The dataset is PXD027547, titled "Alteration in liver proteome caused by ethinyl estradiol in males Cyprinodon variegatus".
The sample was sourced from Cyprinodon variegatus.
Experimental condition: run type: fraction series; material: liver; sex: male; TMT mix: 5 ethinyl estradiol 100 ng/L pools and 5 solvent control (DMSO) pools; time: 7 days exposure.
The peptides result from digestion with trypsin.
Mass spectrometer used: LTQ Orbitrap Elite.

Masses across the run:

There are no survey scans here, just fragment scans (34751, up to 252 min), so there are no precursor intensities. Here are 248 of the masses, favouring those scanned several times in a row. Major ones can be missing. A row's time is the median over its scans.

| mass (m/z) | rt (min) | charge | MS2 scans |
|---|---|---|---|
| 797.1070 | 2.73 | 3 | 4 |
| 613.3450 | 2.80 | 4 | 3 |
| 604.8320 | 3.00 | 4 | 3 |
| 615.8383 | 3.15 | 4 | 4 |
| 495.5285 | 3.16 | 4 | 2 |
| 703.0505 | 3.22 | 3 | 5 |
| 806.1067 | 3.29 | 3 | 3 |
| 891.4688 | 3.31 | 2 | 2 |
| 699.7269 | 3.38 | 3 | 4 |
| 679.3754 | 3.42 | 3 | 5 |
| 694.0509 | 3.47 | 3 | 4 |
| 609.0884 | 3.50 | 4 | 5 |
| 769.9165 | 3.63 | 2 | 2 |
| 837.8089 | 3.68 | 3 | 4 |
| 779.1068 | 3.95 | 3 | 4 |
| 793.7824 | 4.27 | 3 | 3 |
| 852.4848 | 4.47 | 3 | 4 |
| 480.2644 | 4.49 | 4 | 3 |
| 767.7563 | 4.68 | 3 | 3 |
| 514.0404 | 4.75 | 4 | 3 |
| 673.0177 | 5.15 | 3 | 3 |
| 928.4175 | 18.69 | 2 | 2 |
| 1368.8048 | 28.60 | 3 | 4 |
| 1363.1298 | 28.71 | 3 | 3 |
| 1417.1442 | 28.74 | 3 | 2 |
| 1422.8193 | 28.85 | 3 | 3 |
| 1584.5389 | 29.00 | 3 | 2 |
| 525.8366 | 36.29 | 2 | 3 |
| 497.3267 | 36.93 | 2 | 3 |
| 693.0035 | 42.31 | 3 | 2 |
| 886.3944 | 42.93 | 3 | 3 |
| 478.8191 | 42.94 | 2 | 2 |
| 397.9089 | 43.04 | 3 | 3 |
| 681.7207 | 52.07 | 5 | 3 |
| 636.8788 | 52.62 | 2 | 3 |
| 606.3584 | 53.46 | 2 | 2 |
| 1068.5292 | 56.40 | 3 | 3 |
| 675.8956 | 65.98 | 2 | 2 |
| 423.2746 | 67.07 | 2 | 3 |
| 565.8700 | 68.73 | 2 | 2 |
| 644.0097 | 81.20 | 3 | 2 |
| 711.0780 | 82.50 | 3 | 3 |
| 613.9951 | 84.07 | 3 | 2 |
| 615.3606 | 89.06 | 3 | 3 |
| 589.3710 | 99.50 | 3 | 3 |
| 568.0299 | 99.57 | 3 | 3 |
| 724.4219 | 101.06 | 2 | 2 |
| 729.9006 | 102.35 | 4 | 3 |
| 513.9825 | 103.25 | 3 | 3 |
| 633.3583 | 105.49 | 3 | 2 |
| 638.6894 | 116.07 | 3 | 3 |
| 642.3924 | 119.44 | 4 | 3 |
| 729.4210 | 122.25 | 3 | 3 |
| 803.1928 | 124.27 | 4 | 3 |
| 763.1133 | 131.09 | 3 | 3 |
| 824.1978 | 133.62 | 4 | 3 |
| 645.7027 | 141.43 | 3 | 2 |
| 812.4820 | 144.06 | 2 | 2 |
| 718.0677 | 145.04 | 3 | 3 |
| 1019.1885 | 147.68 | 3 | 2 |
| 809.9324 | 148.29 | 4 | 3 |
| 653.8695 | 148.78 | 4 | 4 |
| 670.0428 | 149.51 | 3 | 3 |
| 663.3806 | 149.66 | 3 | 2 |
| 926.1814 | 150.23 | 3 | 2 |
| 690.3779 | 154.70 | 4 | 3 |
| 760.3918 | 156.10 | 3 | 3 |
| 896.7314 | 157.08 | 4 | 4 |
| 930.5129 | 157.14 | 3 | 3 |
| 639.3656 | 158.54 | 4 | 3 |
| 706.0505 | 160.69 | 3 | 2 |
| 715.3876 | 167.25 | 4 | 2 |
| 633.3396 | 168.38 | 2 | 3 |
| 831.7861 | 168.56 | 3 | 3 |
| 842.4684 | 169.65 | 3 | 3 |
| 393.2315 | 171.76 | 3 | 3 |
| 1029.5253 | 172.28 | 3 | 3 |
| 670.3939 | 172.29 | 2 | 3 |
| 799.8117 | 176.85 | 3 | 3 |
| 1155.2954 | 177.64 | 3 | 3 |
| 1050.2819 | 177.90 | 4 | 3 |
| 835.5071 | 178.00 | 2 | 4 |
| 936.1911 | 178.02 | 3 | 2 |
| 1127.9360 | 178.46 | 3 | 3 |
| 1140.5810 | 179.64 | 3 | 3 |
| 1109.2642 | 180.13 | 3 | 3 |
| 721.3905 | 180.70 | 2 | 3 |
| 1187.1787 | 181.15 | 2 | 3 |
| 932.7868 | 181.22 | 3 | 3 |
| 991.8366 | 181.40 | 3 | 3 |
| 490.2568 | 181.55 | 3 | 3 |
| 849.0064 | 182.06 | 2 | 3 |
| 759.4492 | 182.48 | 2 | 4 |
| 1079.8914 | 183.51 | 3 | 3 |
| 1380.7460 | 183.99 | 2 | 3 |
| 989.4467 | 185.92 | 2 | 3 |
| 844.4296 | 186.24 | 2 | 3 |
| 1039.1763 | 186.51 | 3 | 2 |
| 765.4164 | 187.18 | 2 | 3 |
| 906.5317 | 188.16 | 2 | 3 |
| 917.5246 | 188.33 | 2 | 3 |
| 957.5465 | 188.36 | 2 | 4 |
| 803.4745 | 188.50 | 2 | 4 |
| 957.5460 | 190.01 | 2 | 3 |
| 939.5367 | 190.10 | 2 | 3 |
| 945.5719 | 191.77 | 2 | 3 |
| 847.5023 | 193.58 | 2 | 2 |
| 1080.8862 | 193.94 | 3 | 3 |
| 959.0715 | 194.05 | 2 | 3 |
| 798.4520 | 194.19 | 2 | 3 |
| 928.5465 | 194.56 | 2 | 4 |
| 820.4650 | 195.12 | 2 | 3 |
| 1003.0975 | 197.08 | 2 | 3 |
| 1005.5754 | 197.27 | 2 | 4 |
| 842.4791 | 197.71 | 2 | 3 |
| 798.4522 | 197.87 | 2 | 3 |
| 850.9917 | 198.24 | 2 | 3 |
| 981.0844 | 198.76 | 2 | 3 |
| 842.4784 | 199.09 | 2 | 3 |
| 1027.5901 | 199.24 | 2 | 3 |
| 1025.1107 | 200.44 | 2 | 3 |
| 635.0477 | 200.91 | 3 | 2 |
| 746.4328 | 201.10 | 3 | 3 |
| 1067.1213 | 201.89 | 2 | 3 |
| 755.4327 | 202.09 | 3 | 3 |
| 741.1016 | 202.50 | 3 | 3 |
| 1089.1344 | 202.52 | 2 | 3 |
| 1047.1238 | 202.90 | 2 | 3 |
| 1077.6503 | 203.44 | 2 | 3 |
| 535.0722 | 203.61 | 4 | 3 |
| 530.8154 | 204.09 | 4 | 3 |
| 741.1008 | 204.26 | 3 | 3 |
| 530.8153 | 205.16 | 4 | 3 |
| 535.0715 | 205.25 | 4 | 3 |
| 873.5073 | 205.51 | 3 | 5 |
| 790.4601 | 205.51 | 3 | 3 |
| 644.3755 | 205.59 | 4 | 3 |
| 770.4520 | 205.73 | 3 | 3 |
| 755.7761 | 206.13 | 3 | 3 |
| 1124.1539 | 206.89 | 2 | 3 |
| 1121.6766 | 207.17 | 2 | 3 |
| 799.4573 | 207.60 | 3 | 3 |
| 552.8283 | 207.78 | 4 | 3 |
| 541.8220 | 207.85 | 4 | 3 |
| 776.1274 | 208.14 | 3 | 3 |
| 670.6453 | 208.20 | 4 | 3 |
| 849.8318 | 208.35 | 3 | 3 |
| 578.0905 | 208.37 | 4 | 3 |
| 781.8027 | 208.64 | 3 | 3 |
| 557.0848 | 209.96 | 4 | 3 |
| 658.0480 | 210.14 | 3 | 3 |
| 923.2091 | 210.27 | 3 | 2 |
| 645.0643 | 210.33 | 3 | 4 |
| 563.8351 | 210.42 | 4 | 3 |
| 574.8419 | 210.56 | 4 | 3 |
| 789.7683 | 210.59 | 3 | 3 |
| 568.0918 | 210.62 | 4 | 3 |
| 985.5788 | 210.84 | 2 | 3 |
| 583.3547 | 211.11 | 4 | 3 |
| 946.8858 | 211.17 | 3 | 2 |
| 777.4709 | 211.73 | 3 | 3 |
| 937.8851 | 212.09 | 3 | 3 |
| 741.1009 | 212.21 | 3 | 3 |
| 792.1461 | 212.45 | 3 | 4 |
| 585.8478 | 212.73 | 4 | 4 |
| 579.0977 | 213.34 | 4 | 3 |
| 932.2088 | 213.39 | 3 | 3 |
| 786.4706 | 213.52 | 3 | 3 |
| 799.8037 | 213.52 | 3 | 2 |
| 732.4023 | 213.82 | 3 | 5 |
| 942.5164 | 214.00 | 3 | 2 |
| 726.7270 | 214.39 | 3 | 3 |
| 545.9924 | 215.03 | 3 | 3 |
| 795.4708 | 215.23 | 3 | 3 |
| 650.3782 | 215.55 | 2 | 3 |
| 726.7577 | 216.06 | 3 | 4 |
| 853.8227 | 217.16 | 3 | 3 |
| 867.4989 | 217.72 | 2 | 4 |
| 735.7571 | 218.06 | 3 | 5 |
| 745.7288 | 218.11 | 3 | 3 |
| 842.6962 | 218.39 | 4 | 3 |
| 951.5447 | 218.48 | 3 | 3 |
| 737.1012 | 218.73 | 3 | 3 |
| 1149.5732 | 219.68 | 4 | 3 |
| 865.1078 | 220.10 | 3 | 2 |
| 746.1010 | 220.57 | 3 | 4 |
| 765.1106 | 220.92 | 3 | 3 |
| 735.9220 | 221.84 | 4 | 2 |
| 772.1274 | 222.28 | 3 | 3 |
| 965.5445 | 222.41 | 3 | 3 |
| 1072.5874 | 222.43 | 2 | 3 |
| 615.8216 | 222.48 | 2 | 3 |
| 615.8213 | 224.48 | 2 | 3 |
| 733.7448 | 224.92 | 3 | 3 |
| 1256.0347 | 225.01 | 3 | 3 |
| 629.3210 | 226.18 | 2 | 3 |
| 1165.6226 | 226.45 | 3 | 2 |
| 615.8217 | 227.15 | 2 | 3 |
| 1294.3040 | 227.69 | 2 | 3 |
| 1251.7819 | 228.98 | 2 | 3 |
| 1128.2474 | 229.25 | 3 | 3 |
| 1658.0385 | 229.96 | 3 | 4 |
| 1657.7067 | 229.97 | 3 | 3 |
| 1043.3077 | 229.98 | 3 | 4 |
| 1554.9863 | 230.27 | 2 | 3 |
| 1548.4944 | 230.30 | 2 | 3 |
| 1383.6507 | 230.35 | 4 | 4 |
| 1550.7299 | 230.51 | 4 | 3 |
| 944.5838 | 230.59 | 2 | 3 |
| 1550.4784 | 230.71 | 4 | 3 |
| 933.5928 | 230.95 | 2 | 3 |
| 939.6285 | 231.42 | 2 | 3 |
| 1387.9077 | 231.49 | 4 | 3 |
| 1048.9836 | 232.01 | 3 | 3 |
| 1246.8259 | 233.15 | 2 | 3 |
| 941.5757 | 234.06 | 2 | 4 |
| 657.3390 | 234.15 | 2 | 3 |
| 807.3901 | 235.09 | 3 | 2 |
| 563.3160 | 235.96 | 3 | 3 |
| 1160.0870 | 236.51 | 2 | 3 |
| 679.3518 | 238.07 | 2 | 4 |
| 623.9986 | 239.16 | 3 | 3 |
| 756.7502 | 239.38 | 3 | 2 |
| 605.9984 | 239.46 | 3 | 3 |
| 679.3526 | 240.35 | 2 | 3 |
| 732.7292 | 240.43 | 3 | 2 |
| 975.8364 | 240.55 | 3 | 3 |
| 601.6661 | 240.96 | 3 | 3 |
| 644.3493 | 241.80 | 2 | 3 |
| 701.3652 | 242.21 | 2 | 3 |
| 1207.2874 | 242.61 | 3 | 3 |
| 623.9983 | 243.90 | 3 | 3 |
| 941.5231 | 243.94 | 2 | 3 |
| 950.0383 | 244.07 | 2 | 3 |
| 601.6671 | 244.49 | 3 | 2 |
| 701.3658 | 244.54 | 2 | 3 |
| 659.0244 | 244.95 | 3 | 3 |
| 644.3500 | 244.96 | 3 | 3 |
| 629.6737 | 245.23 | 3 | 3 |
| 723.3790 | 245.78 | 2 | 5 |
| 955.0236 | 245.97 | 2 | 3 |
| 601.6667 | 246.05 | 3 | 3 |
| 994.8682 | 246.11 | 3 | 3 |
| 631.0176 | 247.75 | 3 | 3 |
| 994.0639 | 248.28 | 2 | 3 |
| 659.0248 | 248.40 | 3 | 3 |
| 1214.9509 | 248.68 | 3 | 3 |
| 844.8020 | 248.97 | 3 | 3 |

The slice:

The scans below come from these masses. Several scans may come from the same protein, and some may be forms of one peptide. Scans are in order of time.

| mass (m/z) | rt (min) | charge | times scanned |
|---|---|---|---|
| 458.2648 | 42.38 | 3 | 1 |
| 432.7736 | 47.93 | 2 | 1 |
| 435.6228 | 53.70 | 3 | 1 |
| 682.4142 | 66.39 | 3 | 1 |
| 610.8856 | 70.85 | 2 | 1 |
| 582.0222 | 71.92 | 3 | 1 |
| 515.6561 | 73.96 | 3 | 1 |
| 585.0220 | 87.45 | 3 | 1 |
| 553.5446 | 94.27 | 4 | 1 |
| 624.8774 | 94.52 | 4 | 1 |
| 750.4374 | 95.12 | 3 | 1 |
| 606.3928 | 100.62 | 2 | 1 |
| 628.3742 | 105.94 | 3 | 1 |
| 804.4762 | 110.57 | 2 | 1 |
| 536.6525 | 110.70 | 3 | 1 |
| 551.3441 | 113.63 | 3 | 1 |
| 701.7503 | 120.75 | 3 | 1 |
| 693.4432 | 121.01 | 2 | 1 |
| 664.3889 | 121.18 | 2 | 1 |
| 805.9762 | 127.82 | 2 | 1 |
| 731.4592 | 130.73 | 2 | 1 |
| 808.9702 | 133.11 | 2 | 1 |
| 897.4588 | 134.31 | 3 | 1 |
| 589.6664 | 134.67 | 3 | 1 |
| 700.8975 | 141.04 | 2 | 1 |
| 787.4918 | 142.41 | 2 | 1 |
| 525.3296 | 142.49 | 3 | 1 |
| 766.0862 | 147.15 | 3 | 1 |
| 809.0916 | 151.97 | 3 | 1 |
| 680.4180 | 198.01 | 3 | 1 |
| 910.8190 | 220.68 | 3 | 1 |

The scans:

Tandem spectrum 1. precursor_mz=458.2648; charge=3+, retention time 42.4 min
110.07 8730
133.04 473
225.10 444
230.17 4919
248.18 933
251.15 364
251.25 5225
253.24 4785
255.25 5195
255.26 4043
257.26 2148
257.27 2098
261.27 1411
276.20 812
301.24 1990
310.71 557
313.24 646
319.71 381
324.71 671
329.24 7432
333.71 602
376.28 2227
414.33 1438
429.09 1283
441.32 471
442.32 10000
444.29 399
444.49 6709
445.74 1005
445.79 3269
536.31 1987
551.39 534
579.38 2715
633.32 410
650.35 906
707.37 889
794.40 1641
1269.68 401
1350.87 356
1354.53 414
Assignment: [TMT6plex]-VIHSGNC[Carbamidomethyl]K[TMT6plex] - 99%
Protein: Zgc:194887 (A0A3Q2EEH6)
Labelled peaks:
376.28  y1 +K[TMT6plex]
536.31  y2 +C[Carbamidomethyl]
650.35  y3 +N
707.37  y4 +G
794.40  y5 +S
329.24  b1 +[TMT6plex]-V
442.32  b2 +I
579.38  b3 +H
333.71  b4^2 +S
633.32  y3-17
324.71  b4-18^2
301.24  a1
414.33  a2
551.39  a3
225.10  internal-HS
251.15  internal-IH
110.07  imm H
133.04  imm C(cam)
230.17  intact tag

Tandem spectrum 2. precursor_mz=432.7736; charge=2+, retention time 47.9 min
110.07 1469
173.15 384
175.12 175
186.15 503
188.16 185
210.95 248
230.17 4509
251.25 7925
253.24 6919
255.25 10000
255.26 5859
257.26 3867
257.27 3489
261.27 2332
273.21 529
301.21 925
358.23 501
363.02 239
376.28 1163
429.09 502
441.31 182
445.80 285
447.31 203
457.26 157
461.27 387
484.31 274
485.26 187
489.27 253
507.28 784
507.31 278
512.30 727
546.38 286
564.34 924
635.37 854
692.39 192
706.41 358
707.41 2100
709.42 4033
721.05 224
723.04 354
Assignment: no peptide assigned

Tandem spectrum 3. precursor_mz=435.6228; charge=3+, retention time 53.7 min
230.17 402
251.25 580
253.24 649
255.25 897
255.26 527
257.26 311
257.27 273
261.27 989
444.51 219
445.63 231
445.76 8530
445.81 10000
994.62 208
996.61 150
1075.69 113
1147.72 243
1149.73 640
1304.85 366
Assignment: unknown

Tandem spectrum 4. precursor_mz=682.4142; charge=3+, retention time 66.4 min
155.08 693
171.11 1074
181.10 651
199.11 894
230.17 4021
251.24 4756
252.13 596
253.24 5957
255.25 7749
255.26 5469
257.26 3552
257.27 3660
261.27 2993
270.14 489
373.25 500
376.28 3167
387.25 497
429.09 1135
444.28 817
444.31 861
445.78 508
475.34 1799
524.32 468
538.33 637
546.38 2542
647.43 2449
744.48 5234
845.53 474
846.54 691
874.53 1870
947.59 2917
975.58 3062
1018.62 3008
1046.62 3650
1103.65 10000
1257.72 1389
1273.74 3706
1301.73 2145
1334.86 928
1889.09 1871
Assignment: [TMT6plex]-GK[TMT6plex]ETTAGPTPTAVK[TMT6plex] - 99%
Protein: Carnitine deficiency-associated gene expressed in ventricle 3 (A0A3Q2CQG3)
Labelled peaks:
376.28  y1 +K[TMT6plex]
475.34  y2 +V
546.38  y3 +A
647.43  y4 +T
744.48  y5 +P
845.53  y6 +T
387.25  b3^2 +[TMT6plex]-GK[TMT6plex]E
874.53  b4 +T
975.58  b5 +T
1046.62  b6 +A
1103.65  b7 +G
846.54  a4
947.59  a5
252.13  internal-PTA-18
270.14  internal-PTA
230.17  intact tag

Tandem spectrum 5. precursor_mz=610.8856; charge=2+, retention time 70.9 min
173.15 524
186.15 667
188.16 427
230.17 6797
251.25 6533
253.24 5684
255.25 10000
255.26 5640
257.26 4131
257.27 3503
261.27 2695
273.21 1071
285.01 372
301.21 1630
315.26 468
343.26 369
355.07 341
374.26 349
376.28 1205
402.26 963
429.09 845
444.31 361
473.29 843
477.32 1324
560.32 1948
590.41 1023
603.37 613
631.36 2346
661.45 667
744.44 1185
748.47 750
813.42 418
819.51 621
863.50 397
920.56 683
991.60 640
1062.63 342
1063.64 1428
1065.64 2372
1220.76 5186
Assignment: [TMT6plex]-ATASALTK[TMT6plex] - 99%
Protein: HECT, UBA and WWE domain containing E3 ubiquitin protein ligase 1 (A0A3Q2GRE3)
Labelled peaks:
376.28  y1 +K[TMT6plex]
477.32  y2 +T
590.41  y3 +L
661.45  y4 +A
748.47  y5 +S
819.51  y6 +A
920.56  y7 +T
301.21  b1 +[TMT6plex]-A
402.26  b2 +T
473.29  b3 +A
560.32  b4 +S
631.36  b5 +A
744.44  b6 +L
273.21  a1
374.26  a2
603.37  a5
1220.76  precursor
230.17  intact tag

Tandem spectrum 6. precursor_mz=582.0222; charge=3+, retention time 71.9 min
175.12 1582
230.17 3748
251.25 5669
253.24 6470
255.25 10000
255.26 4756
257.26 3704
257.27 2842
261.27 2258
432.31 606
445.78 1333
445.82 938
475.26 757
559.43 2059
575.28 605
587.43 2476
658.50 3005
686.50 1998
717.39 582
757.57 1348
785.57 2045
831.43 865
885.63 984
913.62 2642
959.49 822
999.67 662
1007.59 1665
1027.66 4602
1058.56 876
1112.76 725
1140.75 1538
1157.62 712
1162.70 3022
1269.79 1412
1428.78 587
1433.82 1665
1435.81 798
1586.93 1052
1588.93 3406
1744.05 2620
Assignment: [TMT6plex]-K[TMT6plex]VVQNLEQTAR - 99%
Protein: Translin (A0A3Q2EIH1)
Labelled peaks:
175.12  y1 +R
475.26  y4 +QTA
717.39  y6 +LE
831.43  y7 +N
959.49  y8 +Q
1058.56  y9 +V
1157.62  y10 +V
587.43  b1 +[TMT6plex]-K[TMT6plex]
686.50  b2 +V
785.57  b3 +V
913.62  b4 +Q
1027.66  b5 +N
1140.75  b6 +L
1269.79  b7 +E
559.43  a1
658.50  a2
757.57  a3
885.63  a4
999.67  a5
1112.76  a6
1744.05  precursor
230.17  intact tag

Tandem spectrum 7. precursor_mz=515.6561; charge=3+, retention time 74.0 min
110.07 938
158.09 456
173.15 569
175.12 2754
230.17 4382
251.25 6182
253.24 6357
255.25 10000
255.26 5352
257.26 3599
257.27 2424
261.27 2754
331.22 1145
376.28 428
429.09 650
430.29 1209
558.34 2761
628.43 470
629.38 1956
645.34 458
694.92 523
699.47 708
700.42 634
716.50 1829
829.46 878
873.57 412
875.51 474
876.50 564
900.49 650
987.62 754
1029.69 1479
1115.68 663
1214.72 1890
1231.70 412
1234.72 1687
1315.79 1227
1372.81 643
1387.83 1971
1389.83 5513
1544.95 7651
Assignment: [TMT6plex]-TVQAAEALK[TMT6plex]R - 99%
Protein: Galactokinase (A0A3Q2GA27)
Labelled peaks:
175.12  y1 +R
716.50  y4 +ALK[TMT6plex]
987.62  y7 +AAE
1115.68  y8 +Q
1214.72  y9 +V
331.22  b1 +[TMT6plex]-T
430.29  b2 +V
558.34  b3 +Q
629.38  b4 +A
700.42  b5 +A
829.46  b6 +E
900.49  b7 +A
158.09  y1-17
628.43  y3-17
699.47  y4-17
1544.95  precursor
230.17  intact tag

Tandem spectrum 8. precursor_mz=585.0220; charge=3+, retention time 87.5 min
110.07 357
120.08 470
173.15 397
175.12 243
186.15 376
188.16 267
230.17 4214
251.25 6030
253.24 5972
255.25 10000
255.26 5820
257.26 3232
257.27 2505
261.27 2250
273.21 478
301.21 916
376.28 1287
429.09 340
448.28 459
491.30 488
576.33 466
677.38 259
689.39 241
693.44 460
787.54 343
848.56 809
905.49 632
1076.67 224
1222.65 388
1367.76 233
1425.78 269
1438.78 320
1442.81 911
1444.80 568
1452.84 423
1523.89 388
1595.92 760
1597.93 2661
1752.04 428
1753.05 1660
Assignment: [TMT6plex]-AFQTLDK[TMT6plex]DK[TMT6plex] - 90%
Protein: Calpain, small subunit 1 a (A0A3Q2CHR3)
Labelled peaks:
376.28  y1 +K[TMT6plex]
491.30  y2 +D
848.56  y3 +K[TMT6plex]
1076.67  y5 +LD
1452.84  y8 +FQT
301.21  b1 +[TMT6plex]-A
448.28  b2 +F
576.33  b3 +Q
677.38  b4 +T
905.49  b6 +LD
689.39  b8^2 +K[TMT6plex]D
273.21  a1
1753.05  precursor
120.08  imm F
230.17  intact tag

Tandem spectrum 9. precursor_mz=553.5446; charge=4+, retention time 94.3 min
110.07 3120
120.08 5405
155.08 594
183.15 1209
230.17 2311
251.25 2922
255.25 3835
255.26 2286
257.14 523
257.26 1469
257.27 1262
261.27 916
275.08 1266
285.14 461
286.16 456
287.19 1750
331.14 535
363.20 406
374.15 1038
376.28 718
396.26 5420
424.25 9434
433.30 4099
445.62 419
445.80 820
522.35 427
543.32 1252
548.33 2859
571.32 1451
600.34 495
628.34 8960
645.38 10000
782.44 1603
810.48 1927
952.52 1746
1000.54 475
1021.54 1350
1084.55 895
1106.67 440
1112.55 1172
Assignment: [TMT6plex]-GHFGPINC[Carbamidomethyl]VAFHPDGK[TMT6plex] - 99%
Protein: Eukaryotic translation initiation factor 3 subunit I (EIF3I, A0A3Q2D960)
Labelled peaks:
376.28  y1 +K[TMT6plex]
433.30  y2 +G
548.33  y3 +D
645.38  y4 +P
782.44  y5 +H
1000.54  y7 +AF
287.19  b1 +[TMT6plex]-G
424.25  b2 +H
571.32  b3 +F
286.16  b3^2
628.34  b4 +G
363.20  b5^2 +P
952.52  b7 +IN
1112.55  b8 +C[Carbamidomethyl]
396.26  a2
543.32  a3
600.34  a4
1084.55  a8
155.08  internal-GP
257.14  internal-HF-28
275.08  internal-NC[Carbamidomethyl]
285.14  internal-HF
331.14  internal-C[Carbamidomethyl]VA
374.15  internal-NC[Carbamidomethyl]V
110.07  imm H
120.08  imm F
230.17  intact tag

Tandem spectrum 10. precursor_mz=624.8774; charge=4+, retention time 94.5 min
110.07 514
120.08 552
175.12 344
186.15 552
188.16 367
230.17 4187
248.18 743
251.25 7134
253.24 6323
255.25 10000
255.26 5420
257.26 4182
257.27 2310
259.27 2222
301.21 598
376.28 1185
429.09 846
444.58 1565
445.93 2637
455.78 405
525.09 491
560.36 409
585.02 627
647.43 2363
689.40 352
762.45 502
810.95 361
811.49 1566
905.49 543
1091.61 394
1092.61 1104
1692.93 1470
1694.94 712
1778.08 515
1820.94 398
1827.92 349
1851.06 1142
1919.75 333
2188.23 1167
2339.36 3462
Relative to scan 8, the neutral mass is about 743.44 Da heavier. The peaks in common include scan 8's b1, b6, b8^2 and y1.
Assignment: [TMT6plex]-AFQTLDK[TMT6plex]DK[TMT6plex]N[Deamidated]GTIK[TMT6plex] - 90%
Protein: Calpain, small subunit 1 a (A0A3Q2CHR3)
Labelled peaks:
376.28  y1 +K[TMT6plex]
647.43  y4 +GTI
762.45  y5 +N[Deamidated]
560.36  y6^2 +K[TMT6plex]
301.21  b1 +[TMT6plex]-A
905.49  b6
689.40  b8^2 +K[TMT6plex]D
120.08  imm F
230.17  intact tag

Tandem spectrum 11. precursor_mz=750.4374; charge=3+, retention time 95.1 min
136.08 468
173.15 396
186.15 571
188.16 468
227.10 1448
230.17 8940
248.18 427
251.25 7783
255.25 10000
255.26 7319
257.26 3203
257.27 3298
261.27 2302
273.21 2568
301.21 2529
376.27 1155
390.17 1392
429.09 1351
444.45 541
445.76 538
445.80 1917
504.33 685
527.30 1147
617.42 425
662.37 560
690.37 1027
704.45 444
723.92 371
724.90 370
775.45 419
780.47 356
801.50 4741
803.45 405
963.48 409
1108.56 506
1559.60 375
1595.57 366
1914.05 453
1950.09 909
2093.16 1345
Assignment: [TMT6plex]-APEYIC[Carbamidomethyl]QK[TMT6plex]PSIQK[TMT6plex] - 99%
Protein: HECT, UBA and WWE domain containing E3 ubiquitin protein ligase 1 (A0A3Q2GRE3)
Labelled peaks:
376.27  y1 +K[TMT6plex]
504.33  y2 +Q
617.42  y3 +I
704.45  y4 +S
801.50  y5 +P
723.92  y8^2 +C[Carbamidomethyl]QK[TMT6plex]
780.47  y9^2 +I
301.21  b1 +[TMT6plex]-A
527.30  b3 +PE
690.37  b4 +Y
803.45  b5 +I
963.48  b6 +C[Carbamidomethyl]
724.90  b8^2 +QK[TMT6plex]
273.21  a1
662.37  a4
775.45  a5
390.17  internal-PEY
136.08  imm Y
230.17  intact tag

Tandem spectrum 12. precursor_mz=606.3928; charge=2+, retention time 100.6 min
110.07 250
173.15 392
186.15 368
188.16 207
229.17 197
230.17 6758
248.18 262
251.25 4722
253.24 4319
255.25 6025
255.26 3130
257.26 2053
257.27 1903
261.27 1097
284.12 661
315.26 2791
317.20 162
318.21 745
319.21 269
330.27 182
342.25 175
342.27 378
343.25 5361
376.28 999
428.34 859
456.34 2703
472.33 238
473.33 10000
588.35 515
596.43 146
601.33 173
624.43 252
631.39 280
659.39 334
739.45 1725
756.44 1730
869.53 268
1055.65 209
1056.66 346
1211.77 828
Assignment: [TMT6plex]-LLPADPK[TMT6plex] - 99%
Protein: Maleylacetoacetate isomerase (A0A3Q2EJS9)
Labelled peaks:
376.28  y1 +K[TMT6plex]
473.33  y2 +P
588.35  y3 +D
659.39  y4 +A
756.44  y5 +P
869.53  y6 +L
343.25  b1 +[TMT6plex]-L
456.34  b2 +L
624.43  b4 +PA
739.45  b5 +D
315.26  a1
428.34  a2
596.43  a4
1211.77  precursor
284.12  internal-PAD
230.17  intact tag

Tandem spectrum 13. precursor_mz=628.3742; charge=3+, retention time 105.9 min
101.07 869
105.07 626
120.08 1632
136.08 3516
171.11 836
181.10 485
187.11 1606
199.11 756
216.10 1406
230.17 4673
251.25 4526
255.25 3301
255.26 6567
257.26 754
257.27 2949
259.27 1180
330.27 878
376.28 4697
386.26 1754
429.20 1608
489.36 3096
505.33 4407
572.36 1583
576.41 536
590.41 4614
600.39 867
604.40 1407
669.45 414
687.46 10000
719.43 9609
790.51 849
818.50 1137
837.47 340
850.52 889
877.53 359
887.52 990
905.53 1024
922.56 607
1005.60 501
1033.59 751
Assignment: FK[TMT6plex]VDVSQYPTIK[TMT6plex] - 99%
Protein: Maleylacetoacetate isomerase (A0A3Q2EJS9)
Labelled peaks:
376.28  y1 +K[TMT6plex]
489.36  y2 +I
590.41  y3 +T
687.46  y4 +P
850.52  y5 +Y
505.33  b2 +FK[TMT6plex]
604.40  b3 +V
719.43  b4 +D
818.50  b5 +V
905.53  b6 +S
1033.59  b7 +Q
669.45  y4-18
887.52  b6-18
576.41  a3
790.51  a5
877.53  a6
1005.60  a7
171.11  internal-PT-28
181.10  internal-PT-18
187.11  internal-VS
199.11  internal-PT
216.10  internal-SQ
572.36  internal-K[TMT6plex]VD
101.07  imm Q
120.08  imm F
136.08  imm Y
230.17  intact tag

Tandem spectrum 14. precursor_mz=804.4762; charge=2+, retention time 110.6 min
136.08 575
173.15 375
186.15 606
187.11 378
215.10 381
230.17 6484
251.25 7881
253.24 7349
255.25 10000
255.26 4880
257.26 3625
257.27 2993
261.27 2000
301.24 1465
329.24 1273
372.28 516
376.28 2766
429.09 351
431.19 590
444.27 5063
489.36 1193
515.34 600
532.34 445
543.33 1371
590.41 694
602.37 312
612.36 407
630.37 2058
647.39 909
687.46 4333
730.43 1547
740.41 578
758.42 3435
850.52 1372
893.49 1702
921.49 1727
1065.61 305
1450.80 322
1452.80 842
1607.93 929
Compared with scan 13, this peptide measures about 275.16 Da lighter. Recurring here: scan 13's y1, y2, y3, y4 and y5. Shifted by that mass: that scan's b3 to 329.24 (b1 here), b4 to 444.27 (b2 here), b5 to 543.33 (b3 here), b6 to 630.37 (b4 here), b7 to 758.42 (b5 here).
Assignment: [TMT6plex]-VDVSQYPTIK[TMT6plex] - 99%
Protein: Maleylacetoacetate isomerase (A0A3Q2EJS9)
Labelled peaks:
376.28  y1 +K[TMT6plex]
489.36  y2 +I
590.41  y3 +T
687.46  y4 +P
850.52  y5 +Y
1065.61  y7 +SQ
329.24  b1 +[TMT6plex]-V
444.27  b2 +D
543.33  b3 +V
630.37  b4 +S
758.42  b5 +Q
921.49  b6 +Y
612.36  b4-18
740.41  b5-18
301.24  a1
515.34  a3
602.37  a4
730.43  a5
893.49  a6
1607.93  precursor
136.08  imm Y
230.17  intact tag

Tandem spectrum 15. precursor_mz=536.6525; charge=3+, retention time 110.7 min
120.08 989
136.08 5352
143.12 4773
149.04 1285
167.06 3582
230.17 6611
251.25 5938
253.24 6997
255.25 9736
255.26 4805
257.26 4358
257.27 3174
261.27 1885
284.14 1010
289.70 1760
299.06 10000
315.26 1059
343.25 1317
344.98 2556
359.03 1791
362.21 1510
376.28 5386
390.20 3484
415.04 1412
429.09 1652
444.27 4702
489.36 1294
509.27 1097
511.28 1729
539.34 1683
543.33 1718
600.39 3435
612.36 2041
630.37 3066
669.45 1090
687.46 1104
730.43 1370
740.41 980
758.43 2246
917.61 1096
Same neutral mass as scan 14, in a different charge state and at about the same time. Recurring here: scan 14's b2, b3, b4, b5, y1, y2 and y4.
Assignment: [TMT6plex]-VDVSQYPTIK[TMT6plex] - 99%
Protein: Maleylacetoacetate isomerase (A0A3Q2EJS9)
Labelled peaks:
376.28  y1 +K[TMT6plex]
489.36  y2 +I
687.46  y4 +PT
444.27  b2 +[TMT6plex]-VD
543.33  b3 +V
630.37  b4 +S
758.43  b5 +Q
669.45  y4-18
612.36  b4-18
740.41  b5-18
730.43  a5
136.08  imm Y
230.17  intact tag

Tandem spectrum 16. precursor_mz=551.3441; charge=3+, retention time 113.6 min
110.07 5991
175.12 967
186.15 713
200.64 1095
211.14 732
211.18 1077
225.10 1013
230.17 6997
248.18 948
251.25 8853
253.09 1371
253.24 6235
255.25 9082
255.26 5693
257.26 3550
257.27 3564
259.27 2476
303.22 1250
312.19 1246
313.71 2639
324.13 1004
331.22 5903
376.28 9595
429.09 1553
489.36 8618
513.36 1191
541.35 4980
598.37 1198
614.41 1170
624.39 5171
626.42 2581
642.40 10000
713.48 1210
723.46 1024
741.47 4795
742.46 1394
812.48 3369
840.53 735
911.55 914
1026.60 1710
Assignment: [TMT6plex]-TPLTVVADHLK[TMT6plex] - 99%
Protein: Glyoxalase domain-containing protein 5 (A0A3Q2DBG2)
Labelled peaks:
376.28  y1 +K[TMT6plex]
489.36  y2 +L
626.42  y3 +H
313.71  y3^2
812.48  y5 +AD
911.55  y6 +V
331.22  b1 +[TMT6plex]-T
541.35  b3 +PL
642.40  b4 +T
741.47  b5 +V
840.53  b6 +V
1026.60  b8 +AD
624.39  b4-18
723.46  b5-18
303.22  a1
513.36  a3
614.41  a4
713.48  a5
211.14  internal-PL
225.10  internal-DH-28
253.09  internal-DH
312.19  internal-PLT
324.13  internal-ADH
110.07  imm H
230.17  intact tag

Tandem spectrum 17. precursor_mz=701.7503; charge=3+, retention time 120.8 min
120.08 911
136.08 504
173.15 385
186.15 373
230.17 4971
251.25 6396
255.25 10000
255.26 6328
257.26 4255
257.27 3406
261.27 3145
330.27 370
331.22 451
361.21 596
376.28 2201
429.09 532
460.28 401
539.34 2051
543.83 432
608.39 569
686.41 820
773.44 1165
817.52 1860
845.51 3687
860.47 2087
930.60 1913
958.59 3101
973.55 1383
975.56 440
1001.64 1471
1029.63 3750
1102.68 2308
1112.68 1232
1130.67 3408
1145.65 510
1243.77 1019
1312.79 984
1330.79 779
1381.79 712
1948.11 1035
Assignment: [TMT6plex]-EK[TMT6plex]ELATISSFYK[TMT6plex] - 99%
Protein: Coiled-coil-helix-coiled-coil-helix domain containing 6b (A0A3Q2CJY7)
Labelled peaks:
376.28  y1 +K[TMT6plex]
539.34  y2 +Y
686.41  y3 +F
773.44  y4 +S
860.47  y5 +S
973.55  y6 +I
1145.65  y8 +AT
845.51  b3 +[TMT6plex]-EK[TMT6plex]E
958.59  b4 +L
1029.63  b5 +A
1130.67  b6 +T
1243.77  b7 +I
1330.79  b8 +S
1112.68  b6-18
1312.79  b8-18
331.22  a1
817.52  a3
930.60  a4
1001.64  a5
1102.68  a6
120.08  imm F
136.08  imm Y
230.17  intact tag

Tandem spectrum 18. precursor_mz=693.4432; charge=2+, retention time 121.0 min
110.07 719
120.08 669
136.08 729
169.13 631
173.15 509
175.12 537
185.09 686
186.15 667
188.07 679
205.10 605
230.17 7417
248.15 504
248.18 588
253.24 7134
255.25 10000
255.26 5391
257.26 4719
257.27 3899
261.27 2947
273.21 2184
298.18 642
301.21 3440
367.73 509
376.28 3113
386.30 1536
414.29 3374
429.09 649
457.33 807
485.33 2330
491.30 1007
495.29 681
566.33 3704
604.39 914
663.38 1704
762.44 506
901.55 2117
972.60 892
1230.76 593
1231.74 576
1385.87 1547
Assignment: [TMT6plex]-ALAPSLLDK[TMT6plex] - 99%
Protein: Protein kish (A0A3Q2DIM4)
Labelled peaks:
376.28  y1 +K[TMT6plex]
491.30  y2 +D
604.39  y3 +L
901.55  y6 +PSL
972.60  y7 +A
301.21  b1 +[TMT6plex]-A
414.29  b2 +L
485.33  b3 +A
273.21  a1
386.30  a2
457.33  a3
1385.87  precursor
298.18  internal-PSL
230.17  intact tag

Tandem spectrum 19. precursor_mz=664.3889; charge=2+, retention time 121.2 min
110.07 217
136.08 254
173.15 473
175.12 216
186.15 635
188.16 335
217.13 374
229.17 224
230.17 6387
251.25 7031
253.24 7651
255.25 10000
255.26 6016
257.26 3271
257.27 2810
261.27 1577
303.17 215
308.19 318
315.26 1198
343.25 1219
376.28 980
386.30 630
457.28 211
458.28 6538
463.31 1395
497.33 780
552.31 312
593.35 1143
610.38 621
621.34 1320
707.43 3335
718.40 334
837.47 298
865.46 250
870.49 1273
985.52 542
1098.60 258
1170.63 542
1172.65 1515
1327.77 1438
Assignment: [TMT6plex]-LDYLMSK[TMT6plex] - 98%
Protein: Ral GEF with PH domain and SH3 binding motif 2 (A0A3Q2DFC6)
Labelled peaks:
376.28  y1 +K[TMT6plex]
463.31  y2 +S
707.43  y4 +LM
870.49  y5 +Y
985.52  y6 +D
343.25  b1 +[TMT6plex]-L
458.28  b2 +D
621.34  b3 +Y
865.46  b5 +LM
315.26  a1
593.35  a3
837.47  a5
1327.77  precursor
136.08  imm Y
230.17  intact tag

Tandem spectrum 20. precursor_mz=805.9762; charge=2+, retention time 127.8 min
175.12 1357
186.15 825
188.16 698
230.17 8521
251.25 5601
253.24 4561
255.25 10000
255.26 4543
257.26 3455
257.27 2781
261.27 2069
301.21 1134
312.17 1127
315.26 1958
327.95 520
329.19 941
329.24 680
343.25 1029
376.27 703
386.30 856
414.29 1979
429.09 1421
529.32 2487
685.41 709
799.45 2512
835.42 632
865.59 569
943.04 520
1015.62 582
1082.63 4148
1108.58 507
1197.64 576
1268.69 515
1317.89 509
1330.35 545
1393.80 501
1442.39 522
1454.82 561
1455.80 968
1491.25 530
Assignment: [TMT6plex]-LAN[Deamidated]GVNVLVATPGR - 99%
Protein: ATP-dependent RNA helicase (A0A3Q2D929)
Labelled peaks:
175.12  y1 +R
329.19  y3 +PG
1082.63  y11
1197.64  y12 +N[Deamidated]
1268.69  y13 +A
343.25  b1 +[TMT6plex]-L
414.29  b2 +A
529.32  b3 +N[Deamidated]
685.41  b5 +GV
799.45  b6 +N
312.17  y3-17
315.26  a1
386.30  a2
230.17  intact tag

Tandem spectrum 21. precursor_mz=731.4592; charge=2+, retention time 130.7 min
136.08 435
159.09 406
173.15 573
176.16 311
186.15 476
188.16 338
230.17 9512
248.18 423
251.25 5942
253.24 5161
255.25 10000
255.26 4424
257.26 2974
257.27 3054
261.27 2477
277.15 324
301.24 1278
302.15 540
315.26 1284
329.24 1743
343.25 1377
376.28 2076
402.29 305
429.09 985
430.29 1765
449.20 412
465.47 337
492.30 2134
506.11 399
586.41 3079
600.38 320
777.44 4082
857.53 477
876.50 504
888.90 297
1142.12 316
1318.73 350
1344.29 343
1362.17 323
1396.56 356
Assignment: [TMT6plex]-VYLGDVPLK[TMT6plex] - 99%
Protein: Ecm29 proteasome adaptor and scaffold (A0A3Q2G802)
Labelled peaks:
376.28  y1 +K[TMT6plex]
586.41  y3 +PL
857.53  y6 +GDV
329.24  b1 +[TMT6plex]-V
492.30  b2 +Y
777.44  b5 +LGD
876.50  b6 +V
301.24  a1
449.20  internal-YLGD
136.08  imm Y
230.17  intact tag

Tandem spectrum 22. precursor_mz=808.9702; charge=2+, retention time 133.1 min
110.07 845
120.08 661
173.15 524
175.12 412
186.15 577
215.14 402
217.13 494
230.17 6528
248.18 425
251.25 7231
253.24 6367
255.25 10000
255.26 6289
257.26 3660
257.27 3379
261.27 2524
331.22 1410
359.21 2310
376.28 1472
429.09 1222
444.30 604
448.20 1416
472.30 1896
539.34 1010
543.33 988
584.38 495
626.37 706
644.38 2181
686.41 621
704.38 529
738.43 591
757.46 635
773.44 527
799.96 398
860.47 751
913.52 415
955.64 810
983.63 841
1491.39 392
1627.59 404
Compared with scan 17, the neutral mass is about 486.30 Da lighter. The peaks in common include scan 17's y1, y2, y3, y4 and y5. Shifted by that mass: scan 17's b3 to 359.21 (b1 here), b4 to 472.30 (b2 here), b5 to 543.33 (b3 here), b6 to 644.38 (b4 here), b7 to 757.46 (b5 here).
Assignment: [TMT6plex]-ELATISSFYK[TMT6plex] - 99%
Protein: Coiled-coil-helix-coiled-coil-helix domain containing 6b (A0A3Q2CJY7)
Labelled peaks:
376.28  y1 +K[TMT6plex]
539.34  y2 +Y
686.41  y3 +F
773.44  y4 +S
860.47  y5 +S
359.21  b1 +[TMT6plex]-E
472.30  b2 +L
543.33  b3 +A
644.38  b4 +T
757.46  b5 +I
626.37  b4-18
913.52  b7-18
331.22  a1
444.30  a2
799.96  precursor-18^2
120.08  imm F
230.17  intact tag

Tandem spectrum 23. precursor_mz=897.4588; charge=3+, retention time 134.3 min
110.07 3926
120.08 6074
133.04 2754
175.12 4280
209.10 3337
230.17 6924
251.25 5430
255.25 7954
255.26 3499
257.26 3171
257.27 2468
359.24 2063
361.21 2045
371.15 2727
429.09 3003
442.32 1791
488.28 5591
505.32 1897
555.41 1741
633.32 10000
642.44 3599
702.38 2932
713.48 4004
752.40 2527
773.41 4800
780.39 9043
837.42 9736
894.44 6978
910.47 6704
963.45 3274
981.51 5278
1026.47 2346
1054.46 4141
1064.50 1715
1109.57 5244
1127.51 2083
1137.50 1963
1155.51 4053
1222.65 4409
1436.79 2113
Assignment: [TMT6plex]-MTGGGFGGC[Carbamidomethyl]TVTLLQAHAVDEAIR - 99%
Protein: Galactokinase (A0A3Q2GA27)
Labelled peaks:
175.12  y1 +R
359.24  y3 +AI
488.28  y4 +E
702.38  y6 +VD
773.41  y7 +A
910.47  y8 +H
981.51  y9 +A
1109.57  y10 +Q
1222.65  y11 +L
1436.79  y13 +TL
361.21  b1 +[TMT6plex]-M
633.32  b5
780.39  b6 +F
837.42  b7 +G
894.44  b8 +G
1054.46  b9 +C[Carbamidomethyl]
1155.51  b10 +T
1137.50  b10-18
752.40  a6
1026.47  a9
1127.51  a10
209.10  internal-AH
110.07  imm H
120.08  imm F
133.04  imm C(cam)
230.17  intact tag

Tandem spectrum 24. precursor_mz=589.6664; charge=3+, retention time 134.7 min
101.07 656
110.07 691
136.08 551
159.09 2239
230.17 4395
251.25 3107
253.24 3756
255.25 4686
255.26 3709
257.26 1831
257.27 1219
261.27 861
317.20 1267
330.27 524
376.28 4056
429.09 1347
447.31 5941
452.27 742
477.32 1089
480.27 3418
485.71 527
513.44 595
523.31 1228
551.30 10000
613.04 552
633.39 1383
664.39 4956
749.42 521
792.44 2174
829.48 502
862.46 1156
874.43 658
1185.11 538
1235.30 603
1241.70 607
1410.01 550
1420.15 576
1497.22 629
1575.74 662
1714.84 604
Assignment: [TMT6plex]-SYALQLNDWAK[TMT6plex] - 99%
Protein: Protein kinase C and casein kinase substrate in neurons 3 (A0A3Q2CI88)
Labelled peaks:
376.28  y1 +K[TMT6plex]
447.31  y2 +A
633.39  y3 +W
862.46  y5 +ND
317.20  b1 +[TMT6plex]-S
480.27  b2 +Y
551.30  b3 +A
664.39  b4 +L
792.44  b5 +Q
452.27  a2
523.31  a3
101.07  imm Q
136.08  imm Y
159.09  imm W
230.17  intact tag

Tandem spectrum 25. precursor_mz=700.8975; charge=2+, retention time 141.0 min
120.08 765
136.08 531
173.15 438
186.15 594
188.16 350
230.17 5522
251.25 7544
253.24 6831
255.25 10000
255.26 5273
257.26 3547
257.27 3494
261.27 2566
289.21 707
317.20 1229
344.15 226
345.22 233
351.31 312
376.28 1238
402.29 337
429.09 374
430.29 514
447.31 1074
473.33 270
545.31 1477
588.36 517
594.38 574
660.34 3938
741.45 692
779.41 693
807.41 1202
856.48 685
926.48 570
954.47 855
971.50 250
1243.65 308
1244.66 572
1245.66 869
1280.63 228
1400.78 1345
Assignment: [TMT6plex]-SLDDFFAK[TMT6plex] - 99%
Protein: Carnitine deficiency-associated gene expressed in ventricle 3 (A0A3Q2CQG3)
Labelled peaks:
376.28  y1 +K[TMT6plex]
447.31  y2 +A
594.38  y3 +F
741.45  y4 +F
856.48  y5 +D
971.50  y6 +D
317.20  b1 +[TMT6plex]-S
430.29  b2 +L
545.31  b3 +D
660.34  b4 +D
807.41  b5 +F
954.47  b6 +F
289.21  a1
402.29  a2
779.41  a5
926.48  a6
1400.78  precursor
344.15  internal-LDD
120.08  imm F
230.17  intact tag

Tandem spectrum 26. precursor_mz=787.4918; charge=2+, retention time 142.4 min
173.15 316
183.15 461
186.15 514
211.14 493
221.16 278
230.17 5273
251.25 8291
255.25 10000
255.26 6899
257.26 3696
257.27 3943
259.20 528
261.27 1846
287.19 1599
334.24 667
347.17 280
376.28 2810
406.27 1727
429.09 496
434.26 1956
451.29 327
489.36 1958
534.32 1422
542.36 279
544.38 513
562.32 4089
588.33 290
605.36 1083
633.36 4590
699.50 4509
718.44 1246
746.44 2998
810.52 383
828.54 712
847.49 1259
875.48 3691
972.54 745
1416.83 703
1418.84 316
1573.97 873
Assignment: [TMT6plex]-GFQALEPILK[TMT6plex] - 99%
Protein: Maleylacetoacetate isomerase (A0A3Q2EJS9)
Labelled peaks:
376.28  y1 +K[TMT6plex]
489.36  y2 +L
699.50  y4 +PI
828.54  y5 +E
287.19  b1 +[TMT6plex]-G
434.26  b2 +F
562.32  b3 +Q
633.36  b4 +A
746.44  b5 +L
875.48  b6 +E
972.54  b7 +P
810.52  y5-18
259.20  a1
406.27  a2
534.32  a3
605.36  a4
718.44  a5
847.49  a6
1573.97  precursor
183.15  internal-PI-28
211.14  internal-PI
347.17  internal-FQA
230.17  intact tag

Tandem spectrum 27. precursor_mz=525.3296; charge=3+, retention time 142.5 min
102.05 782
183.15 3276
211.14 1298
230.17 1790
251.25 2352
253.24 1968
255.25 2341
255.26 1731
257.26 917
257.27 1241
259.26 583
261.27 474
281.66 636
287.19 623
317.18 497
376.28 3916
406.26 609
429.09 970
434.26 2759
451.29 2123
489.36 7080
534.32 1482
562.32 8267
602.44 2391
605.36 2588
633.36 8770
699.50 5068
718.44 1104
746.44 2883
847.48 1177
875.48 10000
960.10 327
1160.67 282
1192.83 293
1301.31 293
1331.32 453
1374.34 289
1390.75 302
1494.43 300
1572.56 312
The same neutral mass as scan 26, at another charge and at about the same time. Recurring here: that scan's b2, b3, b4, b5, b6, y1, y2 and y4.
Assignment: [TMT6plex]-GFQALEPILK[TMT6plex] - 99%
Protein: Maleylacetoacetate isomerase (A0A3Q2EJS9)
Labelled peaks:
376.28  y1 +K[TMT6plex]
489.36  y2 +L
602.44  y3 +I
699.50  y4 +P
287.19  b1 +[TMT6plex]-G
434.26  b2 +F
562.32  b3 +Q
633.36  b4 +A
746.44  b5 +L
875.48  b6 +E
406.26  a2
534.32  a3
605.36  a4
718.44  a5
847.48  a6
183.15  internal-PI-28
211.14  internal-PI
102.05  imm E
230.17  intact tag

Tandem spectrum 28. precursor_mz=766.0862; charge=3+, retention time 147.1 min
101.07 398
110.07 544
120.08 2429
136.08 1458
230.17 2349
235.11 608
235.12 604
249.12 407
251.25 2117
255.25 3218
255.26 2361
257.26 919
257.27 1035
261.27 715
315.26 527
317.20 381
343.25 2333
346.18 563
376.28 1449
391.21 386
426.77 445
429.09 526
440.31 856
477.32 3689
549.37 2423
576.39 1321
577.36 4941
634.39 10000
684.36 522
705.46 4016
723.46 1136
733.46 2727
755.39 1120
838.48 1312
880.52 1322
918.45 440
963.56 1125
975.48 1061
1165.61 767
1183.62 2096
Assignment: [TMT6plex]-LPHGVFTSDFQDFVTK[TMT6plex] - 99%
Protein: Dual specificity mitogen-activated protein kinase kinase 2 (A0A3Q2D8C9)
Labelled peaks:
376.28  y1 +K[TMT6plex]
477.32  y2 +T
576.39  y3 +V
723.46  y4 +F
838.48  y5 +D
343.25  b1 +[TMT6plex]-L
440.31  b2 +P
577.36  b3 +H
634.39  b4 +G
733.46  b5 +V
880.52  b6 +F
1183.62  b9 +TSD
963.56  b7-18
1165.61  b9-18
315.26  a1
549.37  a3
705.46  a5
235.12  internal-PH
249.12  internal-FT
391.21  internal-PHGV
101.07  imm Q
110.07  imm H
120.08  imm F
230.17  intact tag

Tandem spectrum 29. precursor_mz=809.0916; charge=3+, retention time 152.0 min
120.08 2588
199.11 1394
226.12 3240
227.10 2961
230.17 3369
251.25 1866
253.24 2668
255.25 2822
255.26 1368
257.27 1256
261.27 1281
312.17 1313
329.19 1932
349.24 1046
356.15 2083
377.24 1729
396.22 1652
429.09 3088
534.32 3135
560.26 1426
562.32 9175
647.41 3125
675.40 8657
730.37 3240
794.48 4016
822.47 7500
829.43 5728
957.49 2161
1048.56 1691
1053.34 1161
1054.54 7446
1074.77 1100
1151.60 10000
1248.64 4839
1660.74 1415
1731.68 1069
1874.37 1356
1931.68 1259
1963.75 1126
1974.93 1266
Assignment: [TMT6plex]-FGQLFPEEPPPQVAVC[Carbamidomethyl]APGR - 99%
Protein: Galactokinase (A0A3Q2GA27)
Labelled peaks:
329.19  y3 +PGR
560.26  y5 +C[Carbamidomethyl]A
730.37  y7 +AV
829.43  y8 +V
957.49  y9 +Q
1054.54  y10 +P
1151.60  y11 +P
1248.64  y12 +P
377.24  b1 +[TMT6plex]-F
562.32  b3 +GQ
675.40  b4 +L
822.47  b5 +F
1048.56  b7 +PE
312.17  y3-17
349.24  a1
534.32  a3
647.41  a4
794.48  a5
199.11  internal-PE-28
226.12  internal-PQ
227.10  internal-PE
356.15  internal-PEE
396.22  internal-PQVA
120.08  imm F
230.17  intact tag

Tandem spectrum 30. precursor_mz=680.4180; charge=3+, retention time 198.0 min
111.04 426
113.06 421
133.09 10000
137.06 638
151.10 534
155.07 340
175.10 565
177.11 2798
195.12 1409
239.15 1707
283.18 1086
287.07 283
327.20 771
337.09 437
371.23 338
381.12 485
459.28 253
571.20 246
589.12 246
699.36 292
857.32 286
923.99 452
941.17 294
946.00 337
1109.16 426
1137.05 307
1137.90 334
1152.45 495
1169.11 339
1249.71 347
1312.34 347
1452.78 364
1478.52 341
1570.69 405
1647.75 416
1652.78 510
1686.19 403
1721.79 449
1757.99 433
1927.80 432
Assignment: unknown

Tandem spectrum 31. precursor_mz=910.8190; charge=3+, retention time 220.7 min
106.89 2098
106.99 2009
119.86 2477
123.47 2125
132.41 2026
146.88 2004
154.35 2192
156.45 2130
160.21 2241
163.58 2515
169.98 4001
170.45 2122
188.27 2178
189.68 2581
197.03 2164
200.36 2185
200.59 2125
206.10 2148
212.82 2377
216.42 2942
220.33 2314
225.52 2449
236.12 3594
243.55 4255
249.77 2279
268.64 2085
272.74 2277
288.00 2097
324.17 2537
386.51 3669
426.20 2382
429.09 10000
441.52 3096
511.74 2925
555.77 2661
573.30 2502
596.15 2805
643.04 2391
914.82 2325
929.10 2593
Assignment: no reliable match

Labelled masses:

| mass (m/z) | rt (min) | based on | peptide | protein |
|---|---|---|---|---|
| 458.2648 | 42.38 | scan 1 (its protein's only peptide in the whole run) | [TMT6plex]-VIHSGNC[Carbamidomethyl]K[TMT6plex] | Zgc:194887 (A0A3Q2EEH6) (rests on one peptide) |
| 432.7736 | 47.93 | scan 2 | unassigned | - |
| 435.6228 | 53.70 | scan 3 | unassigned | - |
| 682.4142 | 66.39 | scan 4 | [TMT6plex]-GK[TMT6plex]ETTAGPTPTAVK[TMT6plex] | Carnitine deficiency-associated gene expressed in ventricle 3 (A0A3Q2CQG3) |
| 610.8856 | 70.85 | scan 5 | [TMT6plex]-ATASALTK[TMT6plex] | HECT, UBA and WWE domain containing E3 ubiquitin protein ligase 1 (A0A3Q2GRE3) |
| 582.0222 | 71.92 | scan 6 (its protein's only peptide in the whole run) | [TMT6plex]-K[TMT6plex]VVQNLEQTAR | Translin (A0A3Q2EIH1) (rests on one peptide) |
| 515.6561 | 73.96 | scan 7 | [TMT6plex]-TVQAAEALK[TMT6plex]R | Galactokinase (A0A3Q2GA27) |
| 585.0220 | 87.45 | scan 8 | [TMT6plex]-AFQTLDK[TMT6plex]DK[TMT6plex] | Calpain, small subunit 1 a (A0A3Q2CHR3) |
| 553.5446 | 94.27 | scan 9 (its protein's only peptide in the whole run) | [TMT6plex]-GHFGPINC[Carbamidomethyl]VAFHPDGK[TMT6plex] | EIF3I (rests on one peptide) |
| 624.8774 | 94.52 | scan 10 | [TMT6plex]-AFQTLDK[TMT6plex]DK[TMT6plex]N[Deamidated]GTIK[TMT6plex] | Calpain, small subunit 1 a (A0A3Q2CHR3) |
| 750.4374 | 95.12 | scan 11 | [TMT6plex]-APEYIC[Carbamidomethyl]QK[TMT6plex]PSIQK[TMT6plex] | HECT, UBA and WWE domain containing E3 ubiquitin protein ligase 1 (A0A3Q2GRE3) |
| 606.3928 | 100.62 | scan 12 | [TMT6plex]-LLPADPK[TMT6plex] | Maleylacetoacetate isomerase (A0A3Q2EJS9) |
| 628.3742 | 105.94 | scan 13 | FK[TMT6plex]VDVSQYPTIK[TMT6plex] | Maleylacetoacetate isomerase (A0A3Q2EJS9) |
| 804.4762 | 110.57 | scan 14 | [TMT6plex]-VDVSQYPTIK[TMT6plex] | Maleylacetoacetate isomerase (A0A3Q2EJS9) |
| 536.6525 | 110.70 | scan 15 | [TMT6plex]-VDVSQYPTIK[TMT6plex] | Maleylacetoacetate isomerase (A0A3Q2EJS9) |
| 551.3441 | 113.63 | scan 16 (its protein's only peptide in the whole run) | [TMT6plex]-TPLTVVADHLK[TMT6plex] | Glyoxalase domain-containing protein 5 (A0A3Q2DBG2) (rests on one peptide) |
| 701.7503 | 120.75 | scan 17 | [TMT6plex]-EK[TMT6plex]ELATISSFYK[TMT6plex] | Coiled-coil-helix-coiled-coil-helix domain containing 6b (A0A3Q2CJY7) |
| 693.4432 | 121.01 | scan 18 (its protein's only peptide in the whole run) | [TMT6plex]-ALAPSLLDK[TMT6plex] | Protein kish (A0A3Q2DIM4) (rests on one peptide) |
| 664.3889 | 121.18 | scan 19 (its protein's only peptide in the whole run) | [TMT6plex]-LDYLMSK[TMT6plex] | Ral GEF with PH domain and SH3 binding motif 2 (A0A3Q2DFC6) (rests on one peptide) |
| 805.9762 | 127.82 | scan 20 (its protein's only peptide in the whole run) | [TMT6plex]-LAN[Deamidated]GVNVLVATPGR | ATP-dependent RNA helicase (A0A3Q2D929) (rests on one peptide) |
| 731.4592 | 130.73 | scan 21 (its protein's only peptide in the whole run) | [TMT6plex]-VYLGDVPLK[TMT6plex] | Ecm29 proteasome adaptor and scaffold (A0A3Q2G802) (rests on one peptide) |
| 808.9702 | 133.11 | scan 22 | [TMT6plex]-ELATISSFYK[TMT6plex] | Coiled-coil-helix-coiled-coil-helix domain containing 6b (A0A3Q2CJY7) |
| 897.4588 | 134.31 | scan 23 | [TMT6plex]-MTGGGFGGC[Carbamidomethyl]TVTLLQAHAVDEAIR | Galactokinase (A0A3Q2GA27) |
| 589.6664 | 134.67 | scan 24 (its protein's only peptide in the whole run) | [TMT6plex]-SYALQLNDWAK[TMT6plex] | Protein kinase C and casein kinase substrate in neurons 3 (A0A3Q2CI88) (rests on one peptide) |
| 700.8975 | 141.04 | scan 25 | [TMT6plex]-SLDDFFAK[TMT6plex] | Carnitine deficiency-associated gene expressed in ventricle 3 (A0A3Q2CQG3) |
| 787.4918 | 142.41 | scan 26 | [TMT6plex]-GFQALEPILK[TMT6plex] | Maleylacetoacetate isomerase (A0A3Q2EJS9) |
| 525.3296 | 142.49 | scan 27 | [TMT6plex]-GFQALEPILK[TMT6plex] | Maleylacetoacetate isomerase (A0A3Q2EJS9) |
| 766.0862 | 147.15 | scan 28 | [TMT6plex]-LPHGVFTSDFQDFVTK[TMT6plex] | Dual specificity mitogen-activated protein kinase kinase 2 (A0A3Q2D8C9) |
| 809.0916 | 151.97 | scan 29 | [TMT6plex]-FGQLFPEEPPPQVAVC[Carbamidomethyl]APGR | Galactokinase (A0A3Q2GA27) |
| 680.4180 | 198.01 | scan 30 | unassigned | - |
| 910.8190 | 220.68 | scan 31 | unassigned | - |

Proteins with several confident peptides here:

- Scans 4 and 25: 2 peptides of Carnitine deficiency-associated gene expressed in ventricle 3 (A0A3Q2CQG3). These scans cover residues 9-16 and 28-41 of its 229 residues.
- Scans 5 and 11: 2 peptides of HECT, UBA and WWE domain containing E3 ubiquitin protein ligase 1 (A0A3Q2GRE3). These scans cover residues 731-743 and 1141-1148 of its 2497 residues.
- Scans 7, 23 and 29: 3 peptides of Galactokinase (A0A3Q2GA27). These scans cover residues 19-38, 289-298 and 344-367 of its 394 residues.
- Scans 8 and 10: 2 peptides of Calpain, small subunit 1 a (A0A3Q2CHR3). These scans cover residues 189-202 of its 215 residues.
- Scans 12, 13, 14, 15, 26 and 27: 4 peptides of Maleylacetoacetate isomerase (A0A3Q2EJS9). These scans cover residues 89-95, 138-147 and 176-187 of its 216 residues.
- Scans 17 and 22: 2 peptides of Coiled-coil-helix-coiled-coil-helix domain containing 6b (A0A3Q2CJY7). These scans cover residues 139-150 of its 235 residues.